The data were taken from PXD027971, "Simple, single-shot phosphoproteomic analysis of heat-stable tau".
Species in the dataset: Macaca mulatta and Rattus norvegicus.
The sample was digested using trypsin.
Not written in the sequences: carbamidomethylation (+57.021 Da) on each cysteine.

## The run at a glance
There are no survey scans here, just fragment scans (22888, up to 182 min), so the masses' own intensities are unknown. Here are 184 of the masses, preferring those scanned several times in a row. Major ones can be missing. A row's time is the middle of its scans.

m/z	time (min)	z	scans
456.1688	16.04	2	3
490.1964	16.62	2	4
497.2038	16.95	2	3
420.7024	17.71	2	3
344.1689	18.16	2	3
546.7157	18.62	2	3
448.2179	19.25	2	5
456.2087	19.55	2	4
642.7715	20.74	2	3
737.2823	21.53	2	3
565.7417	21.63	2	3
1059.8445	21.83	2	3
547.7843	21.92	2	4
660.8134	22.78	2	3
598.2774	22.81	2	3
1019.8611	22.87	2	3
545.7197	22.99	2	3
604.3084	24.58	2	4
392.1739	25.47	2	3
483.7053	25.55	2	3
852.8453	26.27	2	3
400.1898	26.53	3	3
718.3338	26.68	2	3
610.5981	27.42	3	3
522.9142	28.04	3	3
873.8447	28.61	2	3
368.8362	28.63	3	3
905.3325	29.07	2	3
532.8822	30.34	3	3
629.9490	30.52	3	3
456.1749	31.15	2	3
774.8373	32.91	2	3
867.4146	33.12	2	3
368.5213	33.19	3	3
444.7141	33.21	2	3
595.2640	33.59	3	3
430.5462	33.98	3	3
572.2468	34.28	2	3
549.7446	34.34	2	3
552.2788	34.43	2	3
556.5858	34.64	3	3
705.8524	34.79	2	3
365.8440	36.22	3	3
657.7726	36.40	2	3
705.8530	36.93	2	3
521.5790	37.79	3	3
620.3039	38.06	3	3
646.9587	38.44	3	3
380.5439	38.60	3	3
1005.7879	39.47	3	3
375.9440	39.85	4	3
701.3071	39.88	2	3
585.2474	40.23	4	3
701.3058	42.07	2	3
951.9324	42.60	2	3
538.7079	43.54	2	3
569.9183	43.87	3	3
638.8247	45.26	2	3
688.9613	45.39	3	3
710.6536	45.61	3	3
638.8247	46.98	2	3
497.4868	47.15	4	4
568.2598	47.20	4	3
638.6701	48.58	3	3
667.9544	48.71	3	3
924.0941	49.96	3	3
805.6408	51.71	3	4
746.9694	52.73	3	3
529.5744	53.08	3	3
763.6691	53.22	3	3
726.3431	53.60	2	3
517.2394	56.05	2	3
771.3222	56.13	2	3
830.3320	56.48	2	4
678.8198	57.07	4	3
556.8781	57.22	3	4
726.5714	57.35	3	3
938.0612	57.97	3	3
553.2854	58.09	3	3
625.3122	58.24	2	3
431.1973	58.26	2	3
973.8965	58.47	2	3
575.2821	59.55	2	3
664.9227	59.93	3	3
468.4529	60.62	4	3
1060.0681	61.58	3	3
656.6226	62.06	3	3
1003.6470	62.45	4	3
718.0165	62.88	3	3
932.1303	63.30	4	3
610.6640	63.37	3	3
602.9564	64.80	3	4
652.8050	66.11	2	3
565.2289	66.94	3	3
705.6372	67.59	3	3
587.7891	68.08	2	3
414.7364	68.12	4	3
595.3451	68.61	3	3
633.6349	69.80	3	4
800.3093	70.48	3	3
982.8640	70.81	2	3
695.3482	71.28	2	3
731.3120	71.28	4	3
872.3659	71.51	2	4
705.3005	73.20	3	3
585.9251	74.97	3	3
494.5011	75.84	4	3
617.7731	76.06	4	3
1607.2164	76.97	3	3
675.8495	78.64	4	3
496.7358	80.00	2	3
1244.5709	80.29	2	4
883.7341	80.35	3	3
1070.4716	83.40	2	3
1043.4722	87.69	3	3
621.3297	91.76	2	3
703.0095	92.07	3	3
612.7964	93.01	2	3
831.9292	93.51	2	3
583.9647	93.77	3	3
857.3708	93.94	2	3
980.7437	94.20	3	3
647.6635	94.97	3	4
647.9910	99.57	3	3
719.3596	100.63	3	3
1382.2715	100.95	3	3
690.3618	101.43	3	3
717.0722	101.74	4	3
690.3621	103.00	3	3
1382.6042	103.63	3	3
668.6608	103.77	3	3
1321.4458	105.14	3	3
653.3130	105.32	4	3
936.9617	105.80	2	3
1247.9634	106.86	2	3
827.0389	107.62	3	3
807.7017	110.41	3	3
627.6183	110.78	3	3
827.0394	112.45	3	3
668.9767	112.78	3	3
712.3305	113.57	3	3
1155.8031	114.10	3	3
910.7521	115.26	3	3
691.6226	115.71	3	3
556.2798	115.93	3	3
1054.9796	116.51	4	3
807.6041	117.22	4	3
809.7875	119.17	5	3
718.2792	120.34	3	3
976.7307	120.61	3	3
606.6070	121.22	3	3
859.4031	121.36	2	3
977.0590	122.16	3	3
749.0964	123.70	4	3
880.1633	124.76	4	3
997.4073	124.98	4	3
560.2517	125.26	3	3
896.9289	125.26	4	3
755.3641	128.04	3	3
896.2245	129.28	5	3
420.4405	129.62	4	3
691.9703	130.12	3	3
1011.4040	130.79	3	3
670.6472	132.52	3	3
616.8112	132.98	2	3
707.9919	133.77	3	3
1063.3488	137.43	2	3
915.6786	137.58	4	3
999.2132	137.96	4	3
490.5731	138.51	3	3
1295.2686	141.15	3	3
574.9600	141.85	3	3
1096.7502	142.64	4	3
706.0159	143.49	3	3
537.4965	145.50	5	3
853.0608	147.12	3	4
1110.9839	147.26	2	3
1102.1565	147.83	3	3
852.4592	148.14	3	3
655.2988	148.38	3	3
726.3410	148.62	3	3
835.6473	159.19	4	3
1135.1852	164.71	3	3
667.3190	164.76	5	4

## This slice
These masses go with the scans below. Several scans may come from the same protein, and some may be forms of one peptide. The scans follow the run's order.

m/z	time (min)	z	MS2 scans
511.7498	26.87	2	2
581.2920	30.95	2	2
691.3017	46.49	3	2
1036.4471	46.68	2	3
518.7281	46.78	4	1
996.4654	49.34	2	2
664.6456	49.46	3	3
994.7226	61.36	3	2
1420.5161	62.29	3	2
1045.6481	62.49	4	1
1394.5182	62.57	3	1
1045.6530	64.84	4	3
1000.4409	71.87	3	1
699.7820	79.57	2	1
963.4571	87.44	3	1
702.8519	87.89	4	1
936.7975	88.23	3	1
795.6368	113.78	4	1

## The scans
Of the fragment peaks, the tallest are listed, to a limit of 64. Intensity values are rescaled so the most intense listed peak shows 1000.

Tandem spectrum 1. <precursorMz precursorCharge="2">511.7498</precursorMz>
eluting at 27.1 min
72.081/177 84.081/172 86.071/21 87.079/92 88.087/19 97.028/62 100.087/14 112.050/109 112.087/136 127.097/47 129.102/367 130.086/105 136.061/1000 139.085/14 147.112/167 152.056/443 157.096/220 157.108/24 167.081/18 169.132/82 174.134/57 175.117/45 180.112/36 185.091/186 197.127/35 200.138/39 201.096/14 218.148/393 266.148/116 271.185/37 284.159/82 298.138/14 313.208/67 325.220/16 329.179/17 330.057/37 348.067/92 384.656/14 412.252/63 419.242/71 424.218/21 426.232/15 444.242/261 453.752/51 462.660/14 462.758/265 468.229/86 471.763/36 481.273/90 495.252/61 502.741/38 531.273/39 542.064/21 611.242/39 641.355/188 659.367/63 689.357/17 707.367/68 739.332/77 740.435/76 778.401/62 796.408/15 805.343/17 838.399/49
Assignment: SPVKS(ph)PEAK (0.99)
Interpreted peaks: {"218.148": "y2+", "129.102": "y1-H2O+", "462.758": "precursor-H3PO4++", "444.242": "y4+", "157.096": "a2+", "641.355": "y6-H3PO4+", "185.091": "b2+", "72.081": "immonium V", "84.081": "immonium K-NH3", "147.112": "y1+", "266.148": "b3-H2O+", "130.086": "y1-NH3+", "481.273": "b5-H3PO4+", "468.229": "y8++", "169.132": "internal PV-CO", "284.159": "b3+", "739.332": "y6+", "419.242": "y8-H3PO4++", "707.367": "b7-H3PO4+", "412.252": "b4+", "778.401": "b8-H3PO4+", "838.399": "y7+", "200.138": "y2-H2O+", "611.242": "y5+", "502.741": "precursor-H2O++", "197.127": "internal PV", "167.081": "b2-H2O+", "329.179": "y3-H2O+", "805.343": "b7+", "325.220": "internal PVK", "426.232": "y4-H2O+", "298.138": "internal PEA"}

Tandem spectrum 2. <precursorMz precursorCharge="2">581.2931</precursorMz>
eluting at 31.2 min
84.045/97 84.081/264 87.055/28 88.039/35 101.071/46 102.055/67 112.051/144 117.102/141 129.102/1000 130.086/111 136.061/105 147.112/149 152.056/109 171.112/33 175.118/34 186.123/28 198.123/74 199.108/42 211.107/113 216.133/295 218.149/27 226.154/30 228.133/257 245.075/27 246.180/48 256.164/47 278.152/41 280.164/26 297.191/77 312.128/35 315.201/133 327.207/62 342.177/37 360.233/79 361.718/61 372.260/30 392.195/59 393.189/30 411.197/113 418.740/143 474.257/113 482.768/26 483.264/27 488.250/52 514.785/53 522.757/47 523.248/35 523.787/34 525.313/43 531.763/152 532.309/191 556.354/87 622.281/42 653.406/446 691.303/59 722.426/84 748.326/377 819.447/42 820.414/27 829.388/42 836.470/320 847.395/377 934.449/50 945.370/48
Assignment: VQNS(ph)PPVGRK (0.99)
Interpreted peaks: {"129.102": "y1-H2O+", "653.406": "y6+", "836.470": "y8-H3PO4+", "84.081": "immonium K-NH3", "228.133": "b2+", "531.763": "y9++", "147.112": "y1+", "418.740": "y8-H3PO4++", "211.107": "b2-NH3+", "411.197": "b4-H3PO4+", "130.086": "y1-NH3+", "84.045": "immonium Q-NH3", "556.354": "y5+", "722.426": "y7-H3PO4+", "360.233": "y3+", "327.207": "y6++", "361.718": "y7-H3PO4++", "934.449": "y8+", "522.757": "y9-H2O++", "101.071": "immonium Q", "342.177": "b3+", "523.248": "y9-NH3++", "87.055": "immonium N", "820.414": "y7+", "482.768": "y9-H3PO4++"}

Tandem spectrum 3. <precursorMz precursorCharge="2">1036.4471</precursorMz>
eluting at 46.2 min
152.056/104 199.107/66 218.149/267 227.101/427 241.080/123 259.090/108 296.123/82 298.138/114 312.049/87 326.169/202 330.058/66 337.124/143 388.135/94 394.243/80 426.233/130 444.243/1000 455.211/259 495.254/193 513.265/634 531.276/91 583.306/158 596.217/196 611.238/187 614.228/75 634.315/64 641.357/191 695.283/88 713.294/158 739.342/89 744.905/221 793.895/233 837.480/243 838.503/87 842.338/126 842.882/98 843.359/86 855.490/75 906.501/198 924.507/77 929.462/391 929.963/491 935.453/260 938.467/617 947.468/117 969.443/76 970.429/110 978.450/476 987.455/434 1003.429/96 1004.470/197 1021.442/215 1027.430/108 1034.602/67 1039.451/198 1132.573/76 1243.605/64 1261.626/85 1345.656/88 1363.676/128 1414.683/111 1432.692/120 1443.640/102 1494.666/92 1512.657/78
Compared with scan 1, the neutral mass is about 1049.39 Da heavier. Recurring here: scan 1's y2+, y4+, y5+ and y6+.
Assignment: EEEPEVEKS(ph)PVKS(ph)PEAK (0.99)
Interpreted peaks: {"444.243": "y4+", "513.265": "y5-H3PO4+", "987.455": "precursor-H3PO4++", "227.101": "internal EP", "218.149": "y2+", "935.453": "y8+", "455.211": "internal EPEV", "837.480": "y8-H3PO4+", "793.895": "y14-H3PO4++", "326.169": "internal PEV", "1039.451": "b9-H3PO4+", "1004.470": "y9-H3PO4+", "596.217": "b5-H2O+", "641.357": "y6-H3PO4+", "611.238": "y5+", "583.306": "internal PEVEK", "713.294": "b6+", "426.233": "y4-H2O+", "1363.676": "b12-H3PO4+", "842.338": "b7+", "241.080": "b2-H2O+", "298.138": "internal PEA", "970.429": "b8+", "1027.430": "precursor-H2O++", "259.090": "b2+", "1443.640": "b12-H2O+", "842.882": "y14++", "388.135": "b3+", "739.342": "y6+", "695.283": "b6-H2O+", "1261.626": "y11-H3PO4+", "1132.573": "y10-H3PO4+", "614.228": "b5+", "199.107": "internal EP-CO"}

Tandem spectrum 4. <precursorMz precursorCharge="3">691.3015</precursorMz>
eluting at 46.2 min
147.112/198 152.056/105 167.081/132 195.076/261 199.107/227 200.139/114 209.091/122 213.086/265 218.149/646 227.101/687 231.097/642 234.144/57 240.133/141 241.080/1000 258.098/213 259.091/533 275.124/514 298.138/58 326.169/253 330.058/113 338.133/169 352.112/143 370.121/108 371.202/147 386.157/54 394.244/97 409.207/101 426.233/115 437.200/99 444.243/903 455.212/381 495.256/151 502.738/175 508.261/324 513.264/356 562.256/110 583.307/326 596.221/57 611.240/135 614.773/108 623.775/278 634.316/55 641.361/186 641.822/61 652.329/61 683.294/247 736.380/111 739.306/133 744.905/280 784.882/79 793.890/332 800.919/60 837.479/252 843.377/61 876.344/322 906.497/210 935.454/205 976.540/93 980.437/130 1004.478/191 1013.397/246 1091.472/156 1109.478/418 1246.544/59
The same neutral mass as scan 3, in a different charge state and at about the same time. The peaks in common include scan 3's b2+, y2+, y4+, y5+ and y8+.
Assignment: EEEPEVEKS(ph)PVKS(ph)PEAK (0.99)
Interpreted peaks: {"241.080": "b2-H2O+", "444.243": "y4+", "227.101": "internal EP", "218.149": "y2+", "231.097": "a2+", "259.091": "b2+", "455.212": "internal EPEV", "513.264": "y5-H3PO4+", "793.890": "y14-H3PO4++", "583.307": "internal PEVEK", "326.169": "internal PEV", "837.479": "y8-H3PO4+", "199.107": "internal EP-CO", "935.454": "y8+", "147.112": "y1+", "1004.478": "y9-H3PO4+", "641.361": "y6-H3PO4+", "502.738": "y9-H3PO4++", "611.240": "y5+", "209.091": "internal EP-H2O", "426.233": "y4-H2O+", "200.139": "y2-H2O+", "562.256": "y14+++", "370.121": "b3-H2O+", "298.138": "internal PEA", "596.221": "b5-H2O+"}

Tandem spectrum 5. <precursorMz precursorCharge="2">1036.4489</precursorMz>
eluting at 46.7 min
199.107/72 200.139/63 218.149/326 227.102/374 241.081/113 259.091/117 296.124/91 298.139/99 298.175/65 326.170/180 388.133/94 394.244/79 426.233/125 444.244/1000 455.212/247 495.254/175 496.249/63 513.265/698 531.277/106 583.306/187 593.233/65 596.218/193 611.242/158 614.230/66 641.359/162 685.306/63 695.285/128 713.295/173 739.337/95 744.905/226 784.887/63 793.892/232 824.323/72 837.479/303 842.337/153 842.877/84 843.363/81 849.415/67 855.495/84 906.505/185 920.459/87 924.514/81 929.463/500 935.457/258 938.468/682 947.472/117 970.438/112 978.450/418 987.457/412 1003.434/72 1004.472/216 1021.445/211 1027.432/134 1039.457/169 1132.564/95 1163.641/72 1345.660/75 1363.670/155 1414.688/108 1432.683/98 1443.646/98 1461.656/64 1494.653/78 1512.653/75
The same neutral mass as scan 4, at another charge and at about the same time. Shared peaks include scan 4's b2+, y2+, y4+, y5+ and y8+.
Assignment: EEEPEVEKS(ph)PVKS(ph)PEAK (0.99)
Interpreted peaks: {"444.244": "y4+", "513.265": "y5-H3PO4+", "987.457": "precursor-H3PO4++", "227.102": "internal EP", "218.149": "y2+", "837.479": "y8-H3PO4+", "935.457": "y8+", "455.212": "internal EPEV", "793.892": "y14-H3PO4++", "1004.472": "y9-H3PO4+", "596.218": "b5-H2O+", "583.306": "internal PEVEK", "326.170": "internal PEV", "713.295": "b6+", "1039.457": "b9-H3PO4+", "641.359": "y6-H3PO4+", "611.242": "y5+", "1363.670": "b12-H3PO4+", "842.337": "b7+", "1027.432": "precursor-H2O++", "695.285": "b6-H2O+", "426.233": "y4-H2O+", "259.091": "b2+", "241.081": "b2-H2O+", "970.438": "b8+", "298.139": "internal PEA", "1443.646": "b12-H2O+", "739.337": "y6+", "1132.564": "y10-H3PO4+", "388.133": "b3+", "842.877": "y14++", "824.323": "b7-H2O+", "199.107": "internal EP-CO", "614.230": "b5+", "593.233": "y5-H2O+", "1461.656": "b12+", "200.139": "y2-H2O+", "685.306": "a6+"}

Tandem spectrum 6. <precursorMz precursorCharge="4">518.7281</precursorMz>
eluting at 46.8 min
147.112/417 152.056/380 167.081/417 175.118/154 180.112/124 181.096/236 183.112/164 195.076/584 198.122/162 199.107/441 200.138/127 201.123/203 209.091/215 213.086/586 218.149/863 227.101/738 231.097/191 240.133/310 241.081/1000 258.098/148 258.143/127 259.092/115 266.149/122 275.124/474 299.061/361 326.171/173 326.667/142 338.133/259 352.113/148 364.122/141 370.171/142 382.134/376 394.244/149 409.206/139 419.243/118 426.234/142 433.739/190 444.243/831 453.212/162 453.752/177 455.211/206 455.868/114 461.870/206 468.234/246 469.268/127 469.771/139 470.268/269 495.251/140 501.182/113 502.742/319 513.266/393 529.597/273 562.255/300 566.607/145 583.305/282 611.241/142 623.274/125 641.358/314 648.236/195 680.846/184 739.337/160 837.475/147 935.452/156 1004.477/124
The same neutral mass as scan 5, at another charge and at about the same time. The peaks in common include that scan's b2+, y2+, y4+, y5+, y6+ and y8+.
Assignment: EEEPEVEKS(ph)PVKS(ph)PEAK (0.99)
Interpreted peaks: {"241.081": "b2-H2O+", "218.149": "y2+", "444.243": "y4+", "147.112": "y1+", "513.266": "y5-H3PO4+", "502.742": "y9-H3PO4++", "641.358": "y6-H3PO4+", "562.255": "y14+++", "583.305": "internal PEVEK", "468.234": "y8++", "455.211": "internal EPEV", "201.123": "y2-NH3+", "231.097": "a2+", "680.846": "y12-H3PO4++", "326.171": "internal PEV", "739.337": "y6+", "935.452": "y8+", "837.475": "y8-H3PO4+", "370.171": "y6++", "611.241": "y5+", "426.234": "y4-H2O+", "364.122": "internal S(ph)PV", "200.138": "y2-H2O+", "1004.477": "y9-H3PO4+", "419.243": "y8-H3PO4++", "259.092": "b2+"}

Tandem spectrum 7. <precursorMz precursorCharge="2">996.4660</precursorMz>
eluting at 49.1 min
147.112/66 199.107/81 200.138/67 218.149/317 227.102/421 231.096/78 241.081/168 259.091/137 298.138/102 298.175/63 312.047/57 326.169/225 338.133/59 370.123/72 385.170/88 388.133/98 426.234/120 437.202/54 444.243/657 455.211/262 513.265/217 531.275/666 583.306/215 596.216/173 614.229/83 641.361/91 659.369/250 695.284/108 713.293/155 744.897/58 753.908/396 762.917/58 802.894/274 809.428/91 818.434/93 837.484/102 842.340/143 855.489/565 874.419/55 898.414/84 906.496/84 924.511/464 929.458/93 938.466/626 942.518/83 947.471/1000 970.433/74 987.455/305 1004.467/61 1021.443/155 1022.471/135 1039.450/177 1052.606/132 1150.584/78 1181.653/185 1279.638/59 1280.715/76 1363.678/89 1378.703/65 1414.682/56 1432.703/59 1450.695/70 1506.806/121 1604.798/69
Compared with scan 3, this peptide measures about 79.96 Da lighter. Shared peaks include that scan's b2+, b3+, b5+, b6+, b7+, b8+, y2+ and y4+. Shifted by that mass, divided by the ion's charge: that scan's y5+ to 531.275, y6+ to 659.369, y8+ to 855.489, y14++ to 802.894.
Assignment: EEEPEVEKS(ph)PVKSPEAK (0.99)
Interpreted peaks: {"947.471": "precursor-H3PO4++", "531.275": "y5+", "444.243": "y4+", "855.489": "y8+", "924.511": "y9-H3PO4+", "227.102": "internal EP", "753.908": "y14-H3PO4++", "218.149": "y2+", "987.455": "precursor-H2O++", "802.894": "y14++", "455.211": "internal EPEV", "659.369": "y6+", "326.169": "internal PEV", "513.265": "y5-H2O+", "583.306": "internal PEVEK", "1181.653": "y11-H3PO4+", "1039.450": "b9-H3PO4+", "596.216": "b5-H2O+", "241.081": "b2-H2O+", "713.293": "b6+", "842.340": "b7+", "259.091": "b2+", "1052.606": "y10-H3PO4+", "1506.806": "y14-H3PO4+", "426.234": "y4-H2O+", "695.284": "b6-H2O+", "298.138": "internal PEA", "837.484": "y8-H2O+", "388.133": "b3+", "818.434": "y15-H3PO4++", "641.361": "y6-H2O+", "1363.678": "b12-H3PO4+", "385.170": "internal SPEA", "614.229": "b5+", "199.107": "internal EP-CO", "231.096": "a2+", "1150.584": "y10+", "1280.715": "y12-H3PO4+", "970.433": "b8+", "370.123": "b3-H2O+", "1450.695": "b13-H3PO4+", "1604.798": "y14+", "200.138": "y2-H2O+", "147.112": "y1+", "1378.703": "y12+", "1004.467": "y9-H2O+", "1279.638": "y11+", "874.419": "b16-H3PO4++"}

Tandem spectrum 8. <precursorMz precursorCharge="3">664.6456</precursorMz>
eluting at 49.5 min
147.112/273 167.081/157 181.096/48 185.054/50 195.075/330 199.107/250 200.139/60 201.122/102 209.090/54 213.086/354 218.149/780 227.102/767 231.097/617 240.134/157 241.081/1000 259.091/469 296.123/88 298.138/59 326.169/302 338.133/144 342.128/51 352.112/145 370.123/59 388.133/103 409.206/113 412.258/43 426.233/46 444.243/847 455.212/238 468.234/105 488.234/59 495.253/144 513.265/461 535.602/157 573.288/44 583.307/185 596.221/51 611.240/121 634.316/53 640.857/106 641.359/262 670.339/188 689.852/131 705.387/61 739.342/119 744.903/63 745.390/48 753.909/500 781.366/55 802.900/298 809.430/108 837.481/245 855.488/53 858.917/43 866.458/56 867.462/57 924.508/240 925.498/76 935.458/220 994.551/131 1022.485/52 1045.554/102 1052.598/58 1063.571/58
Same neutral mass as scan 7, in a different charge state and at about the same time. A modification may sit on another residue here, which would move the fragments between the two sites. Recurring here: that scan's b2+, b3+, y1+, y2+, y4+ and y14++.
Assignment: EEEPEVEKSPVKS(ph)PEAK (0.99)
Interpreted peaks: {"241.081": "b2-H2O+", "444.243": "y4+", "218.149": "y2+", "227.102": "internal EP", "231.097": "a2+", "753.909": "y14-H3PO4++", "259.091": "b2+", "513.265": "y5-H3PO4+", "326.169": "internal PEV", "802.900": "y14++", "147.112": "y1+", "641.359": "y6-H3PO4+", "199.107": "internal EP-CO", "837.481": "y8-H3PO4+", "924.508": "y9-H3PO4+", "455.212": "internal EPEV", "935.458": "y8+", "670.339": "internal PEVEKS", "583.307": "internal PEVEK", "535.602": "y14+++", "689.852": "y12++", "611.240": "y5+", "739.342": "y6+", "640.857": "y12-H3PO4++", "468.234": "y8++", "388.133": "b3+", "201.122": "y2-NH3+", "705.387": "y13-H3PO4++", "200.139": "y2-H2O+", "370.123": "b3-H2O+", "298.138": "internal PEA", "1052.598": "y10-H3PO4+", "209.090": "internal EP-H2O", "1022.485": "y9+", "596.221": "b5-H2O+", "426.233": "y4-H2O+"}

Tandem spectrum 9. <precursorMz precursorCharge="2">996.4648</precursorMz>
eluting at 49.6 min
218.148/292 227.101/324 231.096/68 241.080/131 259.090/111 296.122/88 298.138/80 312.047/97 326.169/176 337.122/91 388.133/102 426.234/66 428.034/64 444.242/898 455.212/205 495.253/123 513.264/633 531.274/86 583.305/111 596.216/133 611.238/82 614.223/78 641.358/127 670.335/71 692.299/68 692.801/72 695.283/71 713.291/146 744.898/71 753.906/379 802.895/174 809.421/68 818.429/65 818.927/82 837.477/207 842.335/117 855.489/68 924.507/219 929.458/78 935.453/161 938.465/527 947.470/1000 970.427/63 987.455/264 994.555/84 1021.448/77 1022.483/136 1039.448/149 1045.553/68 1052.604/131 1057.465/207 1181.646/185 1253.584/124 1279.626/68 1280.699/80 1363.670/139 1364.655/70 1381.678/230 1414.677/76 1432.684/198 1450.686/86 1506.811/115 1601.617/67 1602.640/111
Same neutral mass as scan 8, in a different charge state and at about the same time. The peaks in common include scan 8's b2+, b3+, y2+, y4+, y5+, y8+, y9+ and y14++.
Assignment: EEEPEVEKSPVKS(ph)PEAK (0.99)
Interpreted peaks: {"947.470": "precursor-H3PO4++", "444.242": "y4+", "513.264": "y5-H3PO4+", "753.906": "y14-H3PO4++", "227.101": "internal EP", "218.148": "y2+", "987.455": "precursor-H2O++", "1381.678": "b12+", "924.507": "y9-H3PO4+", "837.477": "y8-H3PO4+", "1057.465": "b9+", "455.212": "internal EPEV", "1181.646": "y11-H3PO4+", "326.169": "internal PEV", "802.895": "y14++", "935.453": "y8+", "1039.448": "b9-H2O+", "713.291": "b6+", "1363.670": "b12-H2O+", "1022.483": "y9+", "596.216": "b5-H2O+", "1052.604": "y10-H3PO4+", "241.080": "b2-H2O+", "641.358": "y6-H3PO4+", "1253.584": "b11+", "842.335": "b7+", "1506.811": "y14-H3PO4+", "259.090": "b2+", "583.305": "internal PEVEK", "388.133": "b3+", "1450.686": "b13-H3PO4+", "818.927": "y15-H3PO4++ iso1", "611.238": "y5+", "1280.699": "y12-H3PO4+", "298.138": "internal PEA", "614.223": "b5+", "695.283": "b6-H2O+", "670.335": "internal PEVEKS", "1364.655": "b12-NH3+", "1279.626": "y11+", "231.096": "a2+", "426.234": "y4-H2O+", "818.429": "y15-H3PO4++", "970.427": "b8+"}

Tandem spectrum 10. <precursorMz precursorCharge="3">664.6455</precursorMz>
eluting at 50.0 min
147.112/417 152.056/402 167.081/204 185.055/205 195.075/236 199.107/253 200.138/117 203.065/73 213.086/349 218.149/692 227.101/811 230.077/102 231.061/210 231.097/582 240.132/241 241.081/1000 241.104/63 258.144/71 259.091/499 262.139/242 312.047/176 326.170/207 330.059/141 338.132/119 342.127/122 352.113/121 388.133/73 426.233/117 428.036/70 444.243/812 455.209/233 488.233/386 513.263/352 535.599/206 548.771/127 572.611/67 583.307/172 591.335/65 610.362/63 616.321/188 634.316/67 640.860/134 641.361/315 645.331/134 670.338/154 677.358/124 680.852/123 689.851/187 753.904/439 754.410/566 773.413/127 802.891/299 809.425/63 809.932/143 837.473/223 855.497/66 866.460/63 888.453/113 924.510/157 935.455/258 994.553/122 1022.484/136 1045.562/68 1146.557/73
The same precursor as scan 8. Recurring here: scan 8's y1+, y2+, y4+, y8+, y9+, y12++, y14++ and y14+++.
Assignment: EEEPEVEKSPVKS(ph)PEAK (0.99)
Interpreted peaks: {"241.081": "b2-H2O+", "444.243": "y4+", "227.101": "internal EP", "218.149": "y2+", "231.097": "a2+", "754.410": "y14-H3PO4++ iso1", "259.091": "b2+", "753.904": "y14-H3PO4++", "147.112": "y1+", "513.263": "y5-H3PO4+", "641.361": "y6-H3PO4+", "802.891": "y14++", "935.455": "y8+", "199.107": "internal EP-CO", "240.132": "internal EK-H2O", "455.209": "internal EPEV", "837.473": "y8-H3PO4+", "326.170": "internal PEV", "535.599": "y14+++", "689.851": "y12++", "583.307": "internal PEVEK", "924.510": "y9-H3PO4+", "670.338": "internal PEVEKS", "1022.484": "y9+", "640.860": "y12-H3PO4++", "426.233": "y4-H2O+", "200.138": "y2-H2O+", "388.133": "b3+", "258.144": "internal EK"}

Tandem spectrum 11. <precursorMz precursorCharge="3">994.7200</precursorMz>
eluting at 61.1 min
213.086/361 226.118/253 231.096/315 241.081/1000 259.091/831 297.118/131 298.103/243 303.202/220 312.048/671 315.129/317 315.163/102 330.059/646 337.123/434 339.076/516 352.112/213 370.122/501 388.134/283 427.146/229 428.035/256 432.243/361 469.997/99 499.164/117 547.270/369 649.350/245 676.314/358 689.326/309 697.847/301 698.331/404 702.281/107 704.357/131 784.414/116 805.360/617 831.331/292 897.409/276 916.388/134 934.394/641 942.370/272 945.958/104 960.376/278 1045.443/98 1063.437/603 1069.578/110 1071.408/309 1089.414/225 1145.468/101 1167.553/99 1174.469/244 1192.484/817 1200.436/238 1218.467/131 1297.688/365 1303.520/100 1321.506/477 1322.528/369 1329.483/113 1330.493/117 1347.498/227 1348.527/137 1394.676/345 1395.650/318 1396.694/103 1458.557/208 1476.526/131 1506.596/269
Assignment: EEEEGEKEEEEEGQEEEEEEDEGVK (0.99)
Interpreted peaks: {"241.081": "b2-H2O+", "259.091": "b2+", "1192.484": "y10+", "934.394": "y8+", "805.360": "y7+", "1063.437": "y9+", "370.122": "b3-H2O+", "1321.506": "y11+", "547.270": "y5+", "432.243": "y4+", "676.314": "y6+", "315.129": "internal EGQ", "231.096": "a2+", "1071.408": "b9-H2O+", "831.331": "b7+", "388.134": "b3+", "960.376": "b8+", "942.370": "b8-H2O+", "1506.596": "y13+", "1174.469": "y10-H2O+", "1200.436": "b10-H2O+", "1347.498": "b11+", "1089.414": "b9+", "303.202": "y3+", "916.388": "y8-H2O+", "1476.526": "b12+", "297.118": "internal EGQ-H2O", "1218.467": "b10+", "499.164": "b4-H2O+", "1330.493": "b11-H2O+ iso1", "1329.483": "b11-H2O+", "315.163": "internal GEK", "1303.520": "y11-H2O+"}

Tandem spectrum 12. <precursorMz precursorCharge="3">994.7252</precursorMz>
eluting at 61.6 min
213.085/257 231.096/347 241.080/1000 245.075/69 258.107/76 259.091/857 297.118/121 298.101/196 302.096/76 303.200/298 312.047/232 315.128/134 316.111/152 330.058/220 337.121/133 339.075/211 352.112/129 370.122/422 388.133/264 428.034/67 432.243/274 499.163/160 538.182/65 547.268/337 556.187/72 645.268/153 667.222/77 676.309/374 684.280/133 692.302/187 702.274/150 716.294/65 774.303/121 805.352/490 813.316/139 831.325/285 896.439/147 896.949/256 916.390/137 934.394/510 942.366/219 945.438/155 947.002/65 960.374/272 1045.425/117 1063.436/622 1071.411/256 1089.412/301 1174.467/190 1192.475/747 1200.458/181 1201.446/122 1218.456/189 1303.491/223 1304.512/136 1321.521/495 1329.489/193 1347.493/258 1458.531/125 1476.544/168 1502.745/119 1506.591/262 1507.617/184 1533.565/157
The same precursor as scan 11. The peaks in common include that scan's y5+, y6+, y7+, y8+, y9+, y10+, y11+ and y13+.
Assignment: EEEEGEKEEEEEGQEEEEEEDEGVK (0.98)
Interpreted peaks: {"241.080": "b2-H2O+", "259.091": "b2+", "1192.475": "y10+", "1063.436": "y9+", "934.394": "y8+", "1321.521": "y11+", "805.352": "y7+", "370.122": "b3-H2O+", "676.309": "y6+", "231.096": "a2+", "547.268": "y5+", "1089.412": "b9+", "303.200": "y3+", "831.325": "b7+", "432.243": "y4+", "960.374": "b8+", "388.133": "b3+", "1506.591": "y13+", "1347.493": "b11+", "1071.411": "b9-H2O+", "942.366": "b8-H2O+", "298.101": "internal EEG-H2O", "1329.489": "b11-H2O+", "1174.467": "y10-H2O+", "1218.456": "b10+", "1476.544": "b12+", "499.163": "b4-H2O+", "1533.565": "b13+", "316.111": "internal EEG", "813.316": "b7-H2O+", "916.390": "y8-H2O+", "315.128": "internal EGQ", "1458.531": "b12-H2O+", "297.118": "internal EGQ-H2O", "1045.425": "y9-H2O+", "258.107": "internal QE", "302.096": "internal DEG", "556.187": "b5-H2O+", "245.075": "internal ED", "716.294": "y12-H2O++"}

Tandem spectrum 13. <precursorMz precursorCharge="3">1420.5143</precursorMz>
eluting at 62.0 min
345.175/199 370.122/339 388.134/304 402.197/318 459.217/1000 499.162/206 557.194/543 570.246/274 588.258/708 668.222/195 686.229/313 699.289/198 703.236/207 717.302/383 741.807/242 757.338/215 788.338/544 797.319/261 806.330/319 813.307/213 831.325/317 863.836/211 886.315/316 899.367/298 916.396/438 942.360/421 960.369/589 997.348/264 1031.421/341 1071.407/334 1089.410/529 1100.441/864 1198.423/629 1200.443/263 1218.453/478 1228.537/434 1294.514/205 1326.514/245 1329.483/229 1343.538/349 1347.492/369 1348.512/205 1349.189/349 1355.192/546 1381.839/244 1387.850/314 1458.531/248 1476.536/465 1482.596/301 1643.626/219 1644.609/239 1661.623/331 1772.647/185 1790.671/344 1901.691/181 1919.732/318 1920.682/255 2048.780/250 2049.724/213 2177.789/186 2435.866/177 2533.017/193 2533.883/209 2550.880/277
Against scan 12, this peptide measures about 1277.37 Da heavier. The peaks in common include scan 12's b3+, b7+, b8+, b9+, b10+, b11+ and b12+.
Assignment: EEEEGEKEEEEEGQEEEEEEDEGVKS(ph)DQAEEGGS(ph)EK (0.99)
Interpreted peaks: {"459.217": "y5-H3PO4+", "588.258": "y6-H3PO4+", "1198.423": "y11-H3PO4+", "960.369": "b8+", "788.338": "y8-H3PO4+", "557.194": "y5+", "1089.410": "b9+", "1218.453": "b10+", "1476.536": "b12+", "916.396": "y9-H3PO4+", "942.360": "b8-H2O+", "717.302": "y7-H3PO4+", "1347.492": "b11+", "1790.671": "b15+", "1031.421": "y10-H3PO4+", "370.122": "b3-H2O+", "1071.407": "b9-H2O+", "1661.623": "b14+", "806.330": "y15-H3PO4++", "402.197": "y4-H3PO4+", "1919.732": "b16+", "831.325": "b7+", "886.315": "y8+", "1387.850": "precursor-H3PO4+++", "686.229": "y6+", "388.134": "b3+", "1482.596": "y14-H3PO4+", "2550.880": "b21+", "997.348": "y9-NH3+", "1200.443": "b10-H2O+", "2048.780": "b17+", "1458.531": "b12-H2O+", "1326.514": "y12-H3PO4+", "741.807": "y14-H3PO4++", "1644.609": "b14-NH3+", "1329.483": "b11-H2O+", "1643.626": "b14-H2O+", "813.307": "b7-H2O+", "863.836": "y16-H3PO4++", "2533.883": "b21-NH3+", "703.236": "b6+", "499.162": "b4-H2O+", "345.175": "y3-H3PO4+", "668.222": "y6-H2O+", "2177.789": "b18+", "1772.647": "b15-H2O+", "1901.691": "b16-H2O+", "2435.866": "b20+"}

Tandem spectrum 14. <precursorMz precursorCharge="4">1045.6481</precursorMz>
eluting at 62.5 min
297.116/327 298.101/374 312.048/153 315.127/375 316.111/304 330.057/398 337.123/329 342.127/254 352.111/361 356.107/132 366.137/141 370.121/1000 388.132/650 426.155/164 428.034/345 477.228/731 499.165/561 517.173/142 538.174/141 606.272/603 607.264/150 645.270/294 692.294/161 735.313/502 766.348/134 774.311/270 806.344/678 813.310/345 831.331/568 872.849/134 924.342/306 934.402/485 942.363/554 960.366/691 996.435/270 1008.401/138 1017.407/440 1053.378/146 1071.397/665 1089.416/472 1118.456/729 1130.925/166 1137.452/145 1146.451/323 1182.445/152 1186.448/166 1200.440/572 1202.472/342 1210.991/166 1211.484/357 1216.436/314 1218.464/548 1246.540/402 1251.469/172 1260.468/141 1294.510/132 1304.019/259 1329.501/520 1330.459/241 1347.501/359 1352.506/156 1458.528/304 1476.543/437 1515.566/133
Relative to scan 13, this peptide measures about 79.96 Da lighter. Shared peaks include that scan's b3+, b7+, b8+, b9+, b10+, b11+ and b12+. Moved by the same mass: scan 13's y5+ to 477.228, y6+ to 606.272, y8+ to 806.344.
Assignment: EEEEGEKEEEEEGQEEEEEEDEGVKS(ph)DQAEEGGSEK (0.99)
Interpreted peaks: {"370.121": "b3-H2O+", "477.228": "y5+", "1118.456": "y11-H3PO4+", "960.366": "b8+", "806.344": "y8+", "1071.397": "b9-H2O+", "388.132": "b3+", "606.272": "y6+", "1200.440": "b10-H2O+", "831.331": "b7+", "499.165": "b4-H2O+", "942.363": "b8-H2O+", "1218.464": "b10+", "1329.501": "b11-H2O+", "735.313": "y7+", "934.402": "y9+", "1089.416": "b9+", "1017.407": "y19-H3PO4++", "1476.543": "b12+", "1246.540": "y12-H3PO4+", "315.127": "internal EGQ", "298.101": "internal EEG-H2O", "1347.501": "b11+", "1211.484": "y22-H3PO4++ iso1", "813.310": "b7-H2O+", "297.116": "internal EGQ-H2O", "1146.451": "y21-H3PO4++", "1216.436": "y11+", "316.111": "internal EEG", "1458.528": "b12-H2O+", "1330.459": "b11-NH3+", "1251.469": "y22-NH3++", "1130.925": "y20++", "1186.448": "y21-H2O++", "1210.991": "y22-H3PO4++", "1352.506": "y24++", "517.173": "b4+", "766.348": "y15-H3PO4++", "872.849": "y16++", "1515.566": "b13-H2O+"}

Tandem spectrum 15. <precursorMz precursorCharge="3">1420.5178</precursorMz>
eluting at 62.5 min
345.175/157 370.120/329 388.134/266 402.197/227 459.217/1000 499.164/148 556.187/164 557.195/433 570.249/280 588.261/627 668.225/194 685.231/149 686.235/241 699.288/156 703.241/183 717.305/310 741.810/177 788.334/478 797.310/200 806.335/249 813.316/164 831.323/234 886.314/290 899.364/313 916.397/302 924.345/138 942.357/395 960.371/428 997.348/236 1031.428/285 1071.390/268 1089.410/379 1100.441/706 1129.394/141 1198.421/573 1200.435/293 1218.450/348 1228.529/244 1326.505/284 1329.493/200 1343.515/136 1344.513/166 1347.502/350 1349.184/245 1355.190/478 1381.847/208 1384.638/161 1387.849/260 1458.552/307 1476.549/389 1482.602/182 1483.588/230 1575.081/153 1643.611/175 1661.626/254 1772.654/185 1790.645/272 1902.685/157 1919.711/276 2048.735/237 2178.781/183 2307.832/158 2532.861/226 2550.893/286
The same precursor as scan 13. Shared peaks include scan 13's b12+, b14+, b15+, b16+, b21+, y5+, y6+ and y8+.
Assignment: EEEEGEKEEEEEGQEEEEEEDEGVKS(ph)DQAEEGGS(ph)EK (0.99)
Interpreted peaks: {"459.217": "y5-H3PO4+", "588.261": "y6-H3PO4+", "1198.421": "y11-H3PO4+", "788.334": "y8-H3PO4+", "557.195": "y5+", "960.371": "b8+", "942.357": "b8-H2O+", "1476.549": "b12+", "1089.410": "b9+", "1347.502": "b11+", "1218.450": "b10+", "370.120": "b3-H2O+", "717.305": "y7-H3PO4+", "1458.552": "b12-H2O+", "916.397": "y9-H3PO4+", "1200.435": "b10-H2O+", "886.314": "y8+", "2550.893": "b21+", "1031.428": "y10-H3PO4+", "1326.505": "y12-H3PO4+", "1919.711": "b16+", "1790.645": "b15+", "1071.390": "b9-H2O+", "388.134": "b3+", "1387.849": "precursor-H3PO4+++", "1661.626": "b14+", "806.335": "y15-H3PO4++", "686.235": "y6+", "2048.735": "b17+", "997.348": "y9-NH3+", "831.323": "b7+", "402.197": "y4-H3PO4+", "2532.861": "b21-H2O+", "1329.493": "b11-H2O+", "668.225": "y6-H2O+", "1772.654": "b15-H2O+", "703.241": "b6+", "1482.602": "y14-H3PO4+", "741.810": "y14-H3PO4++", "1643.611": "b14-H2O+", "813.316": "b7-H2O+", "556.187": "b5-H2O+", "345.175": "y3-H3PO4+", "1902.685": "b16-NH3+", "685.231": "b6-H2O+", "499.164": "b4-H2O+", "1129.394": "y10+", "1343.515": "y24-H3PO4++"}

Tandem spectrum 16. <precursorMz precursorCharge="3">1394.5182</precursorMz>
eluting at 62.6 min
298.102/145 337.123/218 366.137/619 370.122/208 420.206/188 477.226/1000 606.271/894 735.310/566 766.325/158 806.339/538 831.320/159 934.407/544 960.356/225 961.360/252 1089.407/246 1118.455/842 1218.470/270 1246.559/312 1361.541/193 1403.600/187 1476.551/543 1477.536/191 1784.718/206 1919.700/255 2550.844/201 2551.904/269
Assignment: EEEEGEKEEEEEGQEEEEEEDEGVKS(ph)DQAEEGGSEK at M+2 (0.80); alternatively EEEEGEKEEEEEGQ(deam)EEEEEEDEGVKS(ph)DQAEEGGSEK at M+1 (0.10)
Interpreted peaks under the best match: {"477.226": "y5+", "606.271": "y6+", "1118.455": "y11-H3PO4+", "735.310": "y7+", "934.407": "y9+", "1476.551": "b12+", "806.339": "y8+", "1246.559": "y12-H3PO4+", "1218.470": "b10+", "1919.700": "b16+", "1089.407": "b9+", "960.356": "b16++", "370.122": "b3-H2O+", "2550.844": "b21+", "420.206": "y4+", "831.320": "b7+"}

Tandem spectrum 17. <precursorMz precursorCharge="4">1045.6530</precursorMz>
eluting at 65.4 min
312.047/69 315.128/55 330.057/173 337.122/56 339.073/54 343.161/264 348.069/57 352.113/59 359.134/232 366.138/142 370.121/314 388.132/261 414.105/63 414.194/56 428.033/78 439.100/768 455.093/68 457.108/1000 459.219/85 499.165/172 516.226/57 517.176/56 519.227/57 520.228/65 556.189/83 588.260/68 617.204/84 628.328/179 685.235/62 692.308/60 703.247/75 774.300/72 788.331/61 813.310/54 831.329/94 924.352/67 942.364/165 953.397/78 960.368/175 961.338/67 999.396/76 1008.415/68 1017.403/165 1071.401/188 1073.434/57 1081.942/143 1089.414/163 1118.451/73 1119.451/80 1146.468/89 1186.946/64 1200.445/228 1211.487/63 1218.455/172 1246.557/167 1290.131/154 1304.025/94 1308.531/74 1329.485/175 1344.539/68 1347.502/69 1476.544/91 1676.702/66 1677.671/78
Same precursor as scan 14, but 3 min later. A modification may sit on another residue here, which would move the fragments between the two sites. Recurring here: that scan's b3+, b4+, b7+, b8+, b9+, b10+, b11+ and b12+.
Assignment: EEEEGEKEEEEEGQEEEEEEDEGVKSDQAEEGGS(ph)EK (0.90)
Interpreted peaks: {"370.121": "b3-H2O+", "388.132": "b3+", "1200.445": "b10-H2O+", "1071.401": "b9-H2O+", "960.368": "b8+", "1329.485": "b11-H2O+", "1218.455": "b10+", "499.165": "b4-H2O+", "1246.557": "y12-H3PO4+", "942.364": "b8-H2O+", "1017.403": "y19-H3PO4++", "1089.414": "b9+", "1081.942": "y20-H3PO4++", "831.329": "b7+", "1476.544": "b12+", "1146.468": "y21-H3PO4++", "459.219": "y5-H3PO4+", "556.189": "b5-H2O+", "1119.451": "y11-H3PO4+ iso1", "703.247": "b6+", "1118.451": "y11-H3PO4+", "1347.502": "b11+", "588.260": "y6-H3PO4+", "1344.539": "y12+", "1186.946": "y21-NH3++", "685.235": "b6-H2O+", "788.331": "y8-H3PO4+", "516.226": "internal EKEE", "517.176": "b4+", "315.128": "internal EGQ", "813.310": "b7-H2O+"}

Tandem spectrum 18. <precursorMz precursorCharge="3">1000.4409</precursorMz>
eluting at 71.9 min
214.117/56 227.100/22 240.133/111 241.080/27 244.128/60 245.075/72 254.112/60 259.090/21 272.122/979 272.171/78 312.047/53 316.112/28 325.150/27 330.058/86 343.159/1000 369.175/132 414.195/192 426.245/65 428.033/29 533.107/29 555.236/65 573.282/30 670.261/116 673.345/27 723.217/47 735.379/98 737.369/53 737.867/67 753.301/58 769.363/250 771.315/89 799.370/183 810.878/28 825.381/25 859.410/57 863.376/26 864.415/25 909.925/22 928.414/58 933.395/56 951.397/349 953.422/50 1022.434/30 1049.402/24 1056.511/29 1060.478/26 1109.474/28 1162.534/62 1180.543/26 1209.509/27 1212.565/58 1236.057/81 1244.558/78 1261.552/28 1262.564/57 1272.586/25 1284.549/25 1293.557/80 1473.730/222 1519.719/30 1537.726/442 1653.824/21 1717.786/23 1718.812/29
Assignment: (ac)-SAAAAPAAEGEDTPT(ph)PPASEKEPEM(ox)PGPR (0.95)
Interpreted peaks: {"343.159": "b4+", "272.122": "b3+", "1537.726": "y14+", "769.363": "y14++", "1473.730": "y14-CH4SO+", "414.195": "b5+", "799.370": "y7+", "369.175": "internal PAAE", "240.133": "internal AAP", "735.379": "y7-CH4SO+", "1293.557": "y24++", "272.171": "y2+", "1244.558": "y24-H3PO4++", "245.075": "internal ED", "737.867": "y14-CH4SO++ iso1", "555.236": "internal PAAEGE", "426.245": "y4+", "244.128": "a3+", "254.112": "b3-H2O+", "928.414": "y8+", "859.410": "y16-H3PO4++", "214.117": "internal AAA", "737.369": "y14-CH4SO++", "573.282": "y5+", "1519.719": "y14-H2O+", "1056.511": "y9+", "810.878": "y15-H3PO4++", "1261.552": "y24-CH4SO++", "1109.474": "y20++", "316.112": "internal EGE", "325.150": "b4-H2O+", "1209.509": "y22++", "1060.478": "y20-H3PO4++", "864.415": "y8-CH4SO+", "1272.586": "y11+", "1284.549": "y24-H2O++", "909.925": "y17-H3PO4++", "227.100": "internal EP"}

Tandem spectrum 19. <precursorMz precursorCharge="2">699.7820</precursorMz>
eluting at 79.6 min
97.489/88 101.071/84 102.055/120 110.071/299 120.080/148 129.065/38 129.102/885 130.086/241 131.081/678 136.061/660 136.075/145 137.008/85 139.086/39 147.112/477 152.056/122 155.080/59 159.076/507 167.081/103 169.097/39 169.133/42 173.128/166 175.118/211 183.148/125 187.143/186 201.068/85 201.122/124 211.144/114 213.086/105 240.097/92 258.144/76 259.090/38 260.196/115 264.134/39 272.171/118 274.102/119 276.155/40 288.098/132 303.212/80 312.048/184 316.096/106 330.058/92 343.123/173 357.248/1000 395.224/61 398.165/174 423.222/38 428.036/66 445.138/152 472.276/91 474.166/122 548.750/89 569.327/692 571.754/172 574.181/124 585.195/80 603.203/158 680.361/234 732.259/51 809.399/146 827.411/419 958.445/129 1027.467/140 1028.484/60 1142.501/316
Assignment: SADS(ph)MEEPDPLK (0.99)
Interpreted peaks: {"357.248": "y3+", "129.102": "y1-H2O+", "569.327": "y5+", "131.081": "a2+", "159.076": "b2+", "147.112": "y1+", "827.411": "y7+", "1142.501": "y10-H3PO4+", "130.086": "y1-NH3+", "680.361": "y6-H2O+", "343.123": "b4-H3PO4+", "571.754": "y10-H3PO4++", "603.203": "b6-H3PO4+", "809.399": "y7-H2O+", "1027.467": "y9-H3PO4+", "958.445": "y8+", "183.148": "internal PL-CO", "474.166": "b5-H3PO4+", "102.055": "immonium E", "274.102": "b3+", "260.196": "y2+", "211.144": "internal PL", "213.086": "internal PD", "472.276": "y4+", "423.222": "internal PDPL", "259.090": "internal EE"}

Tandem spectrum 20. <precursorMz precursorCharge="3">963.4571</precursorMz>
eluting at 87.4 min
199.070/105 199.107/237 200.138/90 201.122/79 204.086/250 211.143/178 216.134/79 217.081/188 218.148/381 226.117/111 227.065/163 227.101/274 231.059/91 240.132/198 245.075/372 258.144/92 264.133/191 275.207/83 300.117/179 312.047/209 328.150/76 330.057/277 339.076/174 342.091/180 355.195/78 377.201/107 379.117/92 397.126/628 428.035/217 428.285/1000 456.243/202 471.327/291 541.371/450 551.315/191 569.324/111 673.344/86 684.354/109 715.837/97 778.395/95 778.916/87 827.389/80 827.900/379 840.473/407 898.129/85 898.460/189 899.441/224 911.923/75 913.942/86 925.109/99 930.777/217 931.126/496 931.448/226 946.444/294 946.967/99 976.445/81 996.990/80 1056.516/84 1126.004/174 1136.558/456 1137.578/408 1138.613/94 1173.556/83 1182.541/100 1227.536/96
Assignment: TPEKLDNTPAS(ph)PPRS(ph)PAEPSDIPIAK (0.98)
Interpreted peaks: {"428.285": "y4+", "1136.558": "b11-H3PO4+", "541.371": "y5+", "840.473": "y8+", "218.148": "y2+", "827.900": "y15++", "199.107": "b2+", "899.441": "b8+", "930.777": "precursor-H3PO4+++", "456.243": "b4+", "551.315": "b5-H2O+", "300.117": "internal PSD", "569.324": "b5+", "684.354": "b6+", "200.138": "y2-H2O+", "778.916": "y15-H3PO4++", "827.389": "b15-H3PO4++", "996.990": "y19-H3PO4++", "201.122": "y2-NH3+", "355.195": "internal PEK", "328.150": "b3+"}

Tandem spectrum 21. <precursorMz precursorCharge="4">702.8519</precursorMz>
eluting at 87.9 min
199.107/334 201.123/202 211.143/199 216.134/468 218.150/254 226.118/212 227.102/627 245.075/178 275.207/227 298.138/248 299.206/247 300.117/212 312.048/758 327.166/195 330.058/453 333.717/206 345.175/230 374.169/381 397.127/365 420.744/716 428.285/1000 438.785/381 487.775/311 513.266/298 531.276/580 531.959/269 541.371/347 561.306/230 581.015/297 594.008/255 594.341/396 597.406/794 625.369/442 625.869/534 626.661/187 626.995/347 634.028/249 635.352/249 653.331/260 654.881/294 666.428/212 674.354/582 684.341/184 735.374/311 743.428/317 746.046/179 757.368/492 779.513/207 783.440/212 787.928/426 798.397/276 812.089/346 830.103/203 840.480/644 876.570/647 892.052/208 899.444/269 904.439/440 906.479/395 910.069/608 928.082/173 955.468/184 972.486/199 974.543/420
Compared with scan 20, the neutral mass is about 79.97 Da lighter. The peaks in common include scan 20's b2+, b8+, y2+, y4+, y5+ and y8+. Moved by the same mass, divided by the ion's charge: that scan's y15++ to 787.928.
Assignment: TPEKLDNTPAS(ph)PPRSPAEPSDIPIAK (0.90)
Interpreted peaks: {"428.285": "y4+", "420.744": "y8++", "840.480": "y8+", "787.928": "y15++", "906.479": "y18-H3PO4++", "541.371": "y5+", "199.107": "b2+", "743.428": "y7+", "798.397": "b7+", "899.444": "b8+", "218.150": "y2+", "298.138": "internal PAE", "300.117": "internal PSD", "201.123": "y2-NH3+", "955.468": "y18++"}

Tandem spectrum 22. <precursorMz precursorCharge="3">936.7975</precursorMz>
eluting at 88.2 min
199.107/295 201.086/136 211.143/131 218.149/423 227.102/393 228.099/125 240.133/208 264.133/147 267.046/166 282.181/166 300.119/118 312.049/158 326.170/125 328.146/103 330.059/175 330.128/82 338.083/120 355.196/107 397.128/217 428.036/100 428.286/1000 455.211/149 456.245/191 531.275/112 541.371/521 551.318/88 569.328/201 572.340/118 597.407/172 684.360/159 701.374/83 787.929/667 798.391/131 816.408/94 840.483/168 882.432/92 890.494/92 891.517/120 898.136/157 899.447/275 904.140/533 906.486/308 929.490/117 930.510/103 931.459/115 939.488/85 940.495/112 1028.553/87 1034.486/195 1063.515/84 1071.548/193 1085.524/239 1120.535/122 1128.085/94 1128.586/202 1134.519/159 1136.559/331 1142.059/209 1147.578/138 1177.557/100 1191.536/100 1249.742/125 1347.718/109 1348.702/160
Same neutral mass as scan 21, in a different charge state and at about the same time. Shared peaks include scan 21's b2+, b7+, b8+, y2+, y4+, y5+, y8+ and y15++.
Assignment: TPEKLDNTPAS(ph)PPRSPAEPSDIPIAK (0.90)
Interpreted peaks: {"428.286": "y4+", "787.929": "y15++", "904.140": "precursor-H3PO4+++", "541.371": "y5+", "218.149": "y2+", "227.102": "internal PE", "1136.559": "b11-H3PO4+", "906.486": "y18-H3PO4++", "199.107": "b2+", "899.447": "b8+", "1085.524": "b21-H3PO4++", "1142.059": "b22-H3PO4++", "1128.586": "y22-H3PO4++ iso1", "569.328": "b5+", "1071.548": "y21-H3PO4++", "456.245": "b4+", "840.483": "y8+", "282.181": "internal PIA", "1134.519": "b21++", "684.360": "b6+", "201.086": "internal AE", "211.143": "internal IP", "798.391": "b7+", "326.170": "internal DIP", "1120.535": "y21++", "300.119": "internal PSD", "355.196": "internal PEK", "328.146": "b3+", "1128.085": "y22-H3PO4++", "551.318": "b5-H2O+"}

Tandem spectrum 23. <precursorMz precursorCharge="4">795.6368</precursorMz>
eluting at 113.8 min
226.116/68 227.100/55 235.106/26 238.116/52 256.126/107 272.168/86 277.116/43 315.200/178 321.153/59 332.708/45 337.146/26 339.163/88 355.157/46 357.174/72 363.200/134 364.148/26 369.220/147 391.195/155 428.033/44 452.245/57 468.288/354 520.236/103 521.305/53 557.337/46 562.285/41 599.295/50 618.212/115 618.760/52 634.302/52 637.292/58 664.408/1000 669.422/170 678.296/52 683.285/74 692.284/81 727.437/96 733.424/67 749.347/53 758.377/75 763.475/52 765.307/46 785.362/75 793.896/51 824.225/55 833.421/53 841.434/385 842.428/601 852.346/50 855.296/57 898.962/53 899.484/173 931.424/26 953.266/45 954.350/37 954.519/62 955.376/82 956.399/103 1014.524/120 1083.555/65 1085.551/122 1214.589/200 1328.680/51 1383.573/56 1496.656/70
Assignment: TPSS(ph)PSKSPASFEIPASTIEADGDGLNKPAK (0.40); alternatively T(ph)PSSPSKSPASFEIPASTIEADGDGLNKPAK (0.20); alternatively TPSSPSKS(ph)PASFEIPASTIEADGDGLNKPAK (0.10); alternatively TPS(ph)SPSKSPASFEIPASTIEADGDGLNKPAK (0.10)
Interpreted peaks under the best match: {"842.428": "y17++", "1214.589": "y12+", "315.200": "y3+", "899.484": "y9+", "1085.551": "y11+", "1014.524": "y10+", "256.126": "internal SPA", "727.437": "y7+", "692.284": "b13++", "758.377": "y15++", "683.285": "b13-H2O++", "357.174": "internal PAST", "1496.656": "b14+", "1383.573": "b13+", "833.421": "y17-H2O++", "898.962": "y18++", "238.116": "internal SPA-H2O", "618.760": "b12-H2O++", "793.896": "y16++", "852.346": "b8+", "599.295": "y12-NH3++", "765.307": "b7+", "557.337": "y5+", "355.157": "b4-H3PO4+", "364.148": "internal SFE"}

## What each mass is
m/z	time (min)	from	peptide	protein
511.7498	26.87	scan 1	SPVKS(ph)PEAK	Nefm
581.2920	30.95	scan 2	VQNS(ph)PPVGRK	Tacc2
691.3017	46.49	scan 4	EEEPEVEKS(ph)PVKS(ph)PEAK	Nefm
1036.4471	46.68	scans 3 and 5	EEEPEVEKS(ph)PVKS(ph)PEAK	Nefm
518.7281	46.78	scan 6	EEEPEVEKS(ph)PVKS(ph)PEAK	Nefm
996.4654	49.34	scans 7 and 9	EEEPEVEKSPVKS(ph)PEAK	Nefm
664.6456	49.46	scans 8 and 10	EEEPEVEKSPVKS(ph)PEAK	Nefm
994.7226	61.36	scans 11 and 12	EEEEGEKEEEEEGQEEEEEEDEGVK	Nefm
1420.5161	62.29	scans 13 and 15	EEEEGEKEEEEEGQEEEEEEDEGVKS(ph)DQAEEGGS(ph)EK	Nefm
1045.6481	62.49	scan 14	EEEEGEKEEEEEGQEEEEEEDEGVKS(ph)DQAEEGGSEK	Nefm
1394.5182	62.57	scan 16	EEEEGEKEEEEEGQEEEEEEDEGVKS(ph)DQAEEGGSEK at M+2 (uncertain)	Nefm
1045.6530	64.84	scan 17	EEEEGEKEEEEEGQEEEEEEDEGVKSDQAEEGGS(ph)EK	Nefm
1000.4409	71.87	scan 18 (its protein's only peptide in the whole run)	(ac)-SAAAAPAAEGEDTPT(ph)PPASEKEPEM(ox)PGPR	Dek (rests on one peptide)
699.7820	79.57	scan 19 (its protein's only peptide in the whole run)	SADS(ph)MEEPDPLK	Jcad (rests on one peptide)
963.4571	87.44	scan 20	TPEKLDNTPAS(ph)PPRS(ph)PAEPSDIPIAK	Tacc2
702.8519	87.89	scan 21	TPEKLDNTPAS(ph)PPRSPAEPSDIPIAK	Tacc2
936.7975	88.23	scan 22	TPEKLDNTPAS(ph)PPRSPAEPSDIPIAK	Tacc2
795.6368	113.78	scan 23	TPSS(ph)PSKSPASFEIPASTIEADGDGLNKPAK (site uncertain)	Tacc2

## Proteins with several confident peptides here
- Scans 1, 3, 4, 5, 6, 7, 8, 9, 10, 11, 12, 13, 14, 15, 16 and 17: 4 peptides of Neurofilament medium polypeptide (Nefm, P12839, Rattus norvegicus). These scans cover residues 495-547 of its 846 residues.
- Scans 2, 20, 21, 22 and 23: 3 peptides of Transforming, acidic coiled-coil containing protein 2 (Tacc2, A0A0G2K598, Rattus norvegicus). These scans cover residues 2122-2131, 2206-2231 and 2286-2316 of its 2874 residues.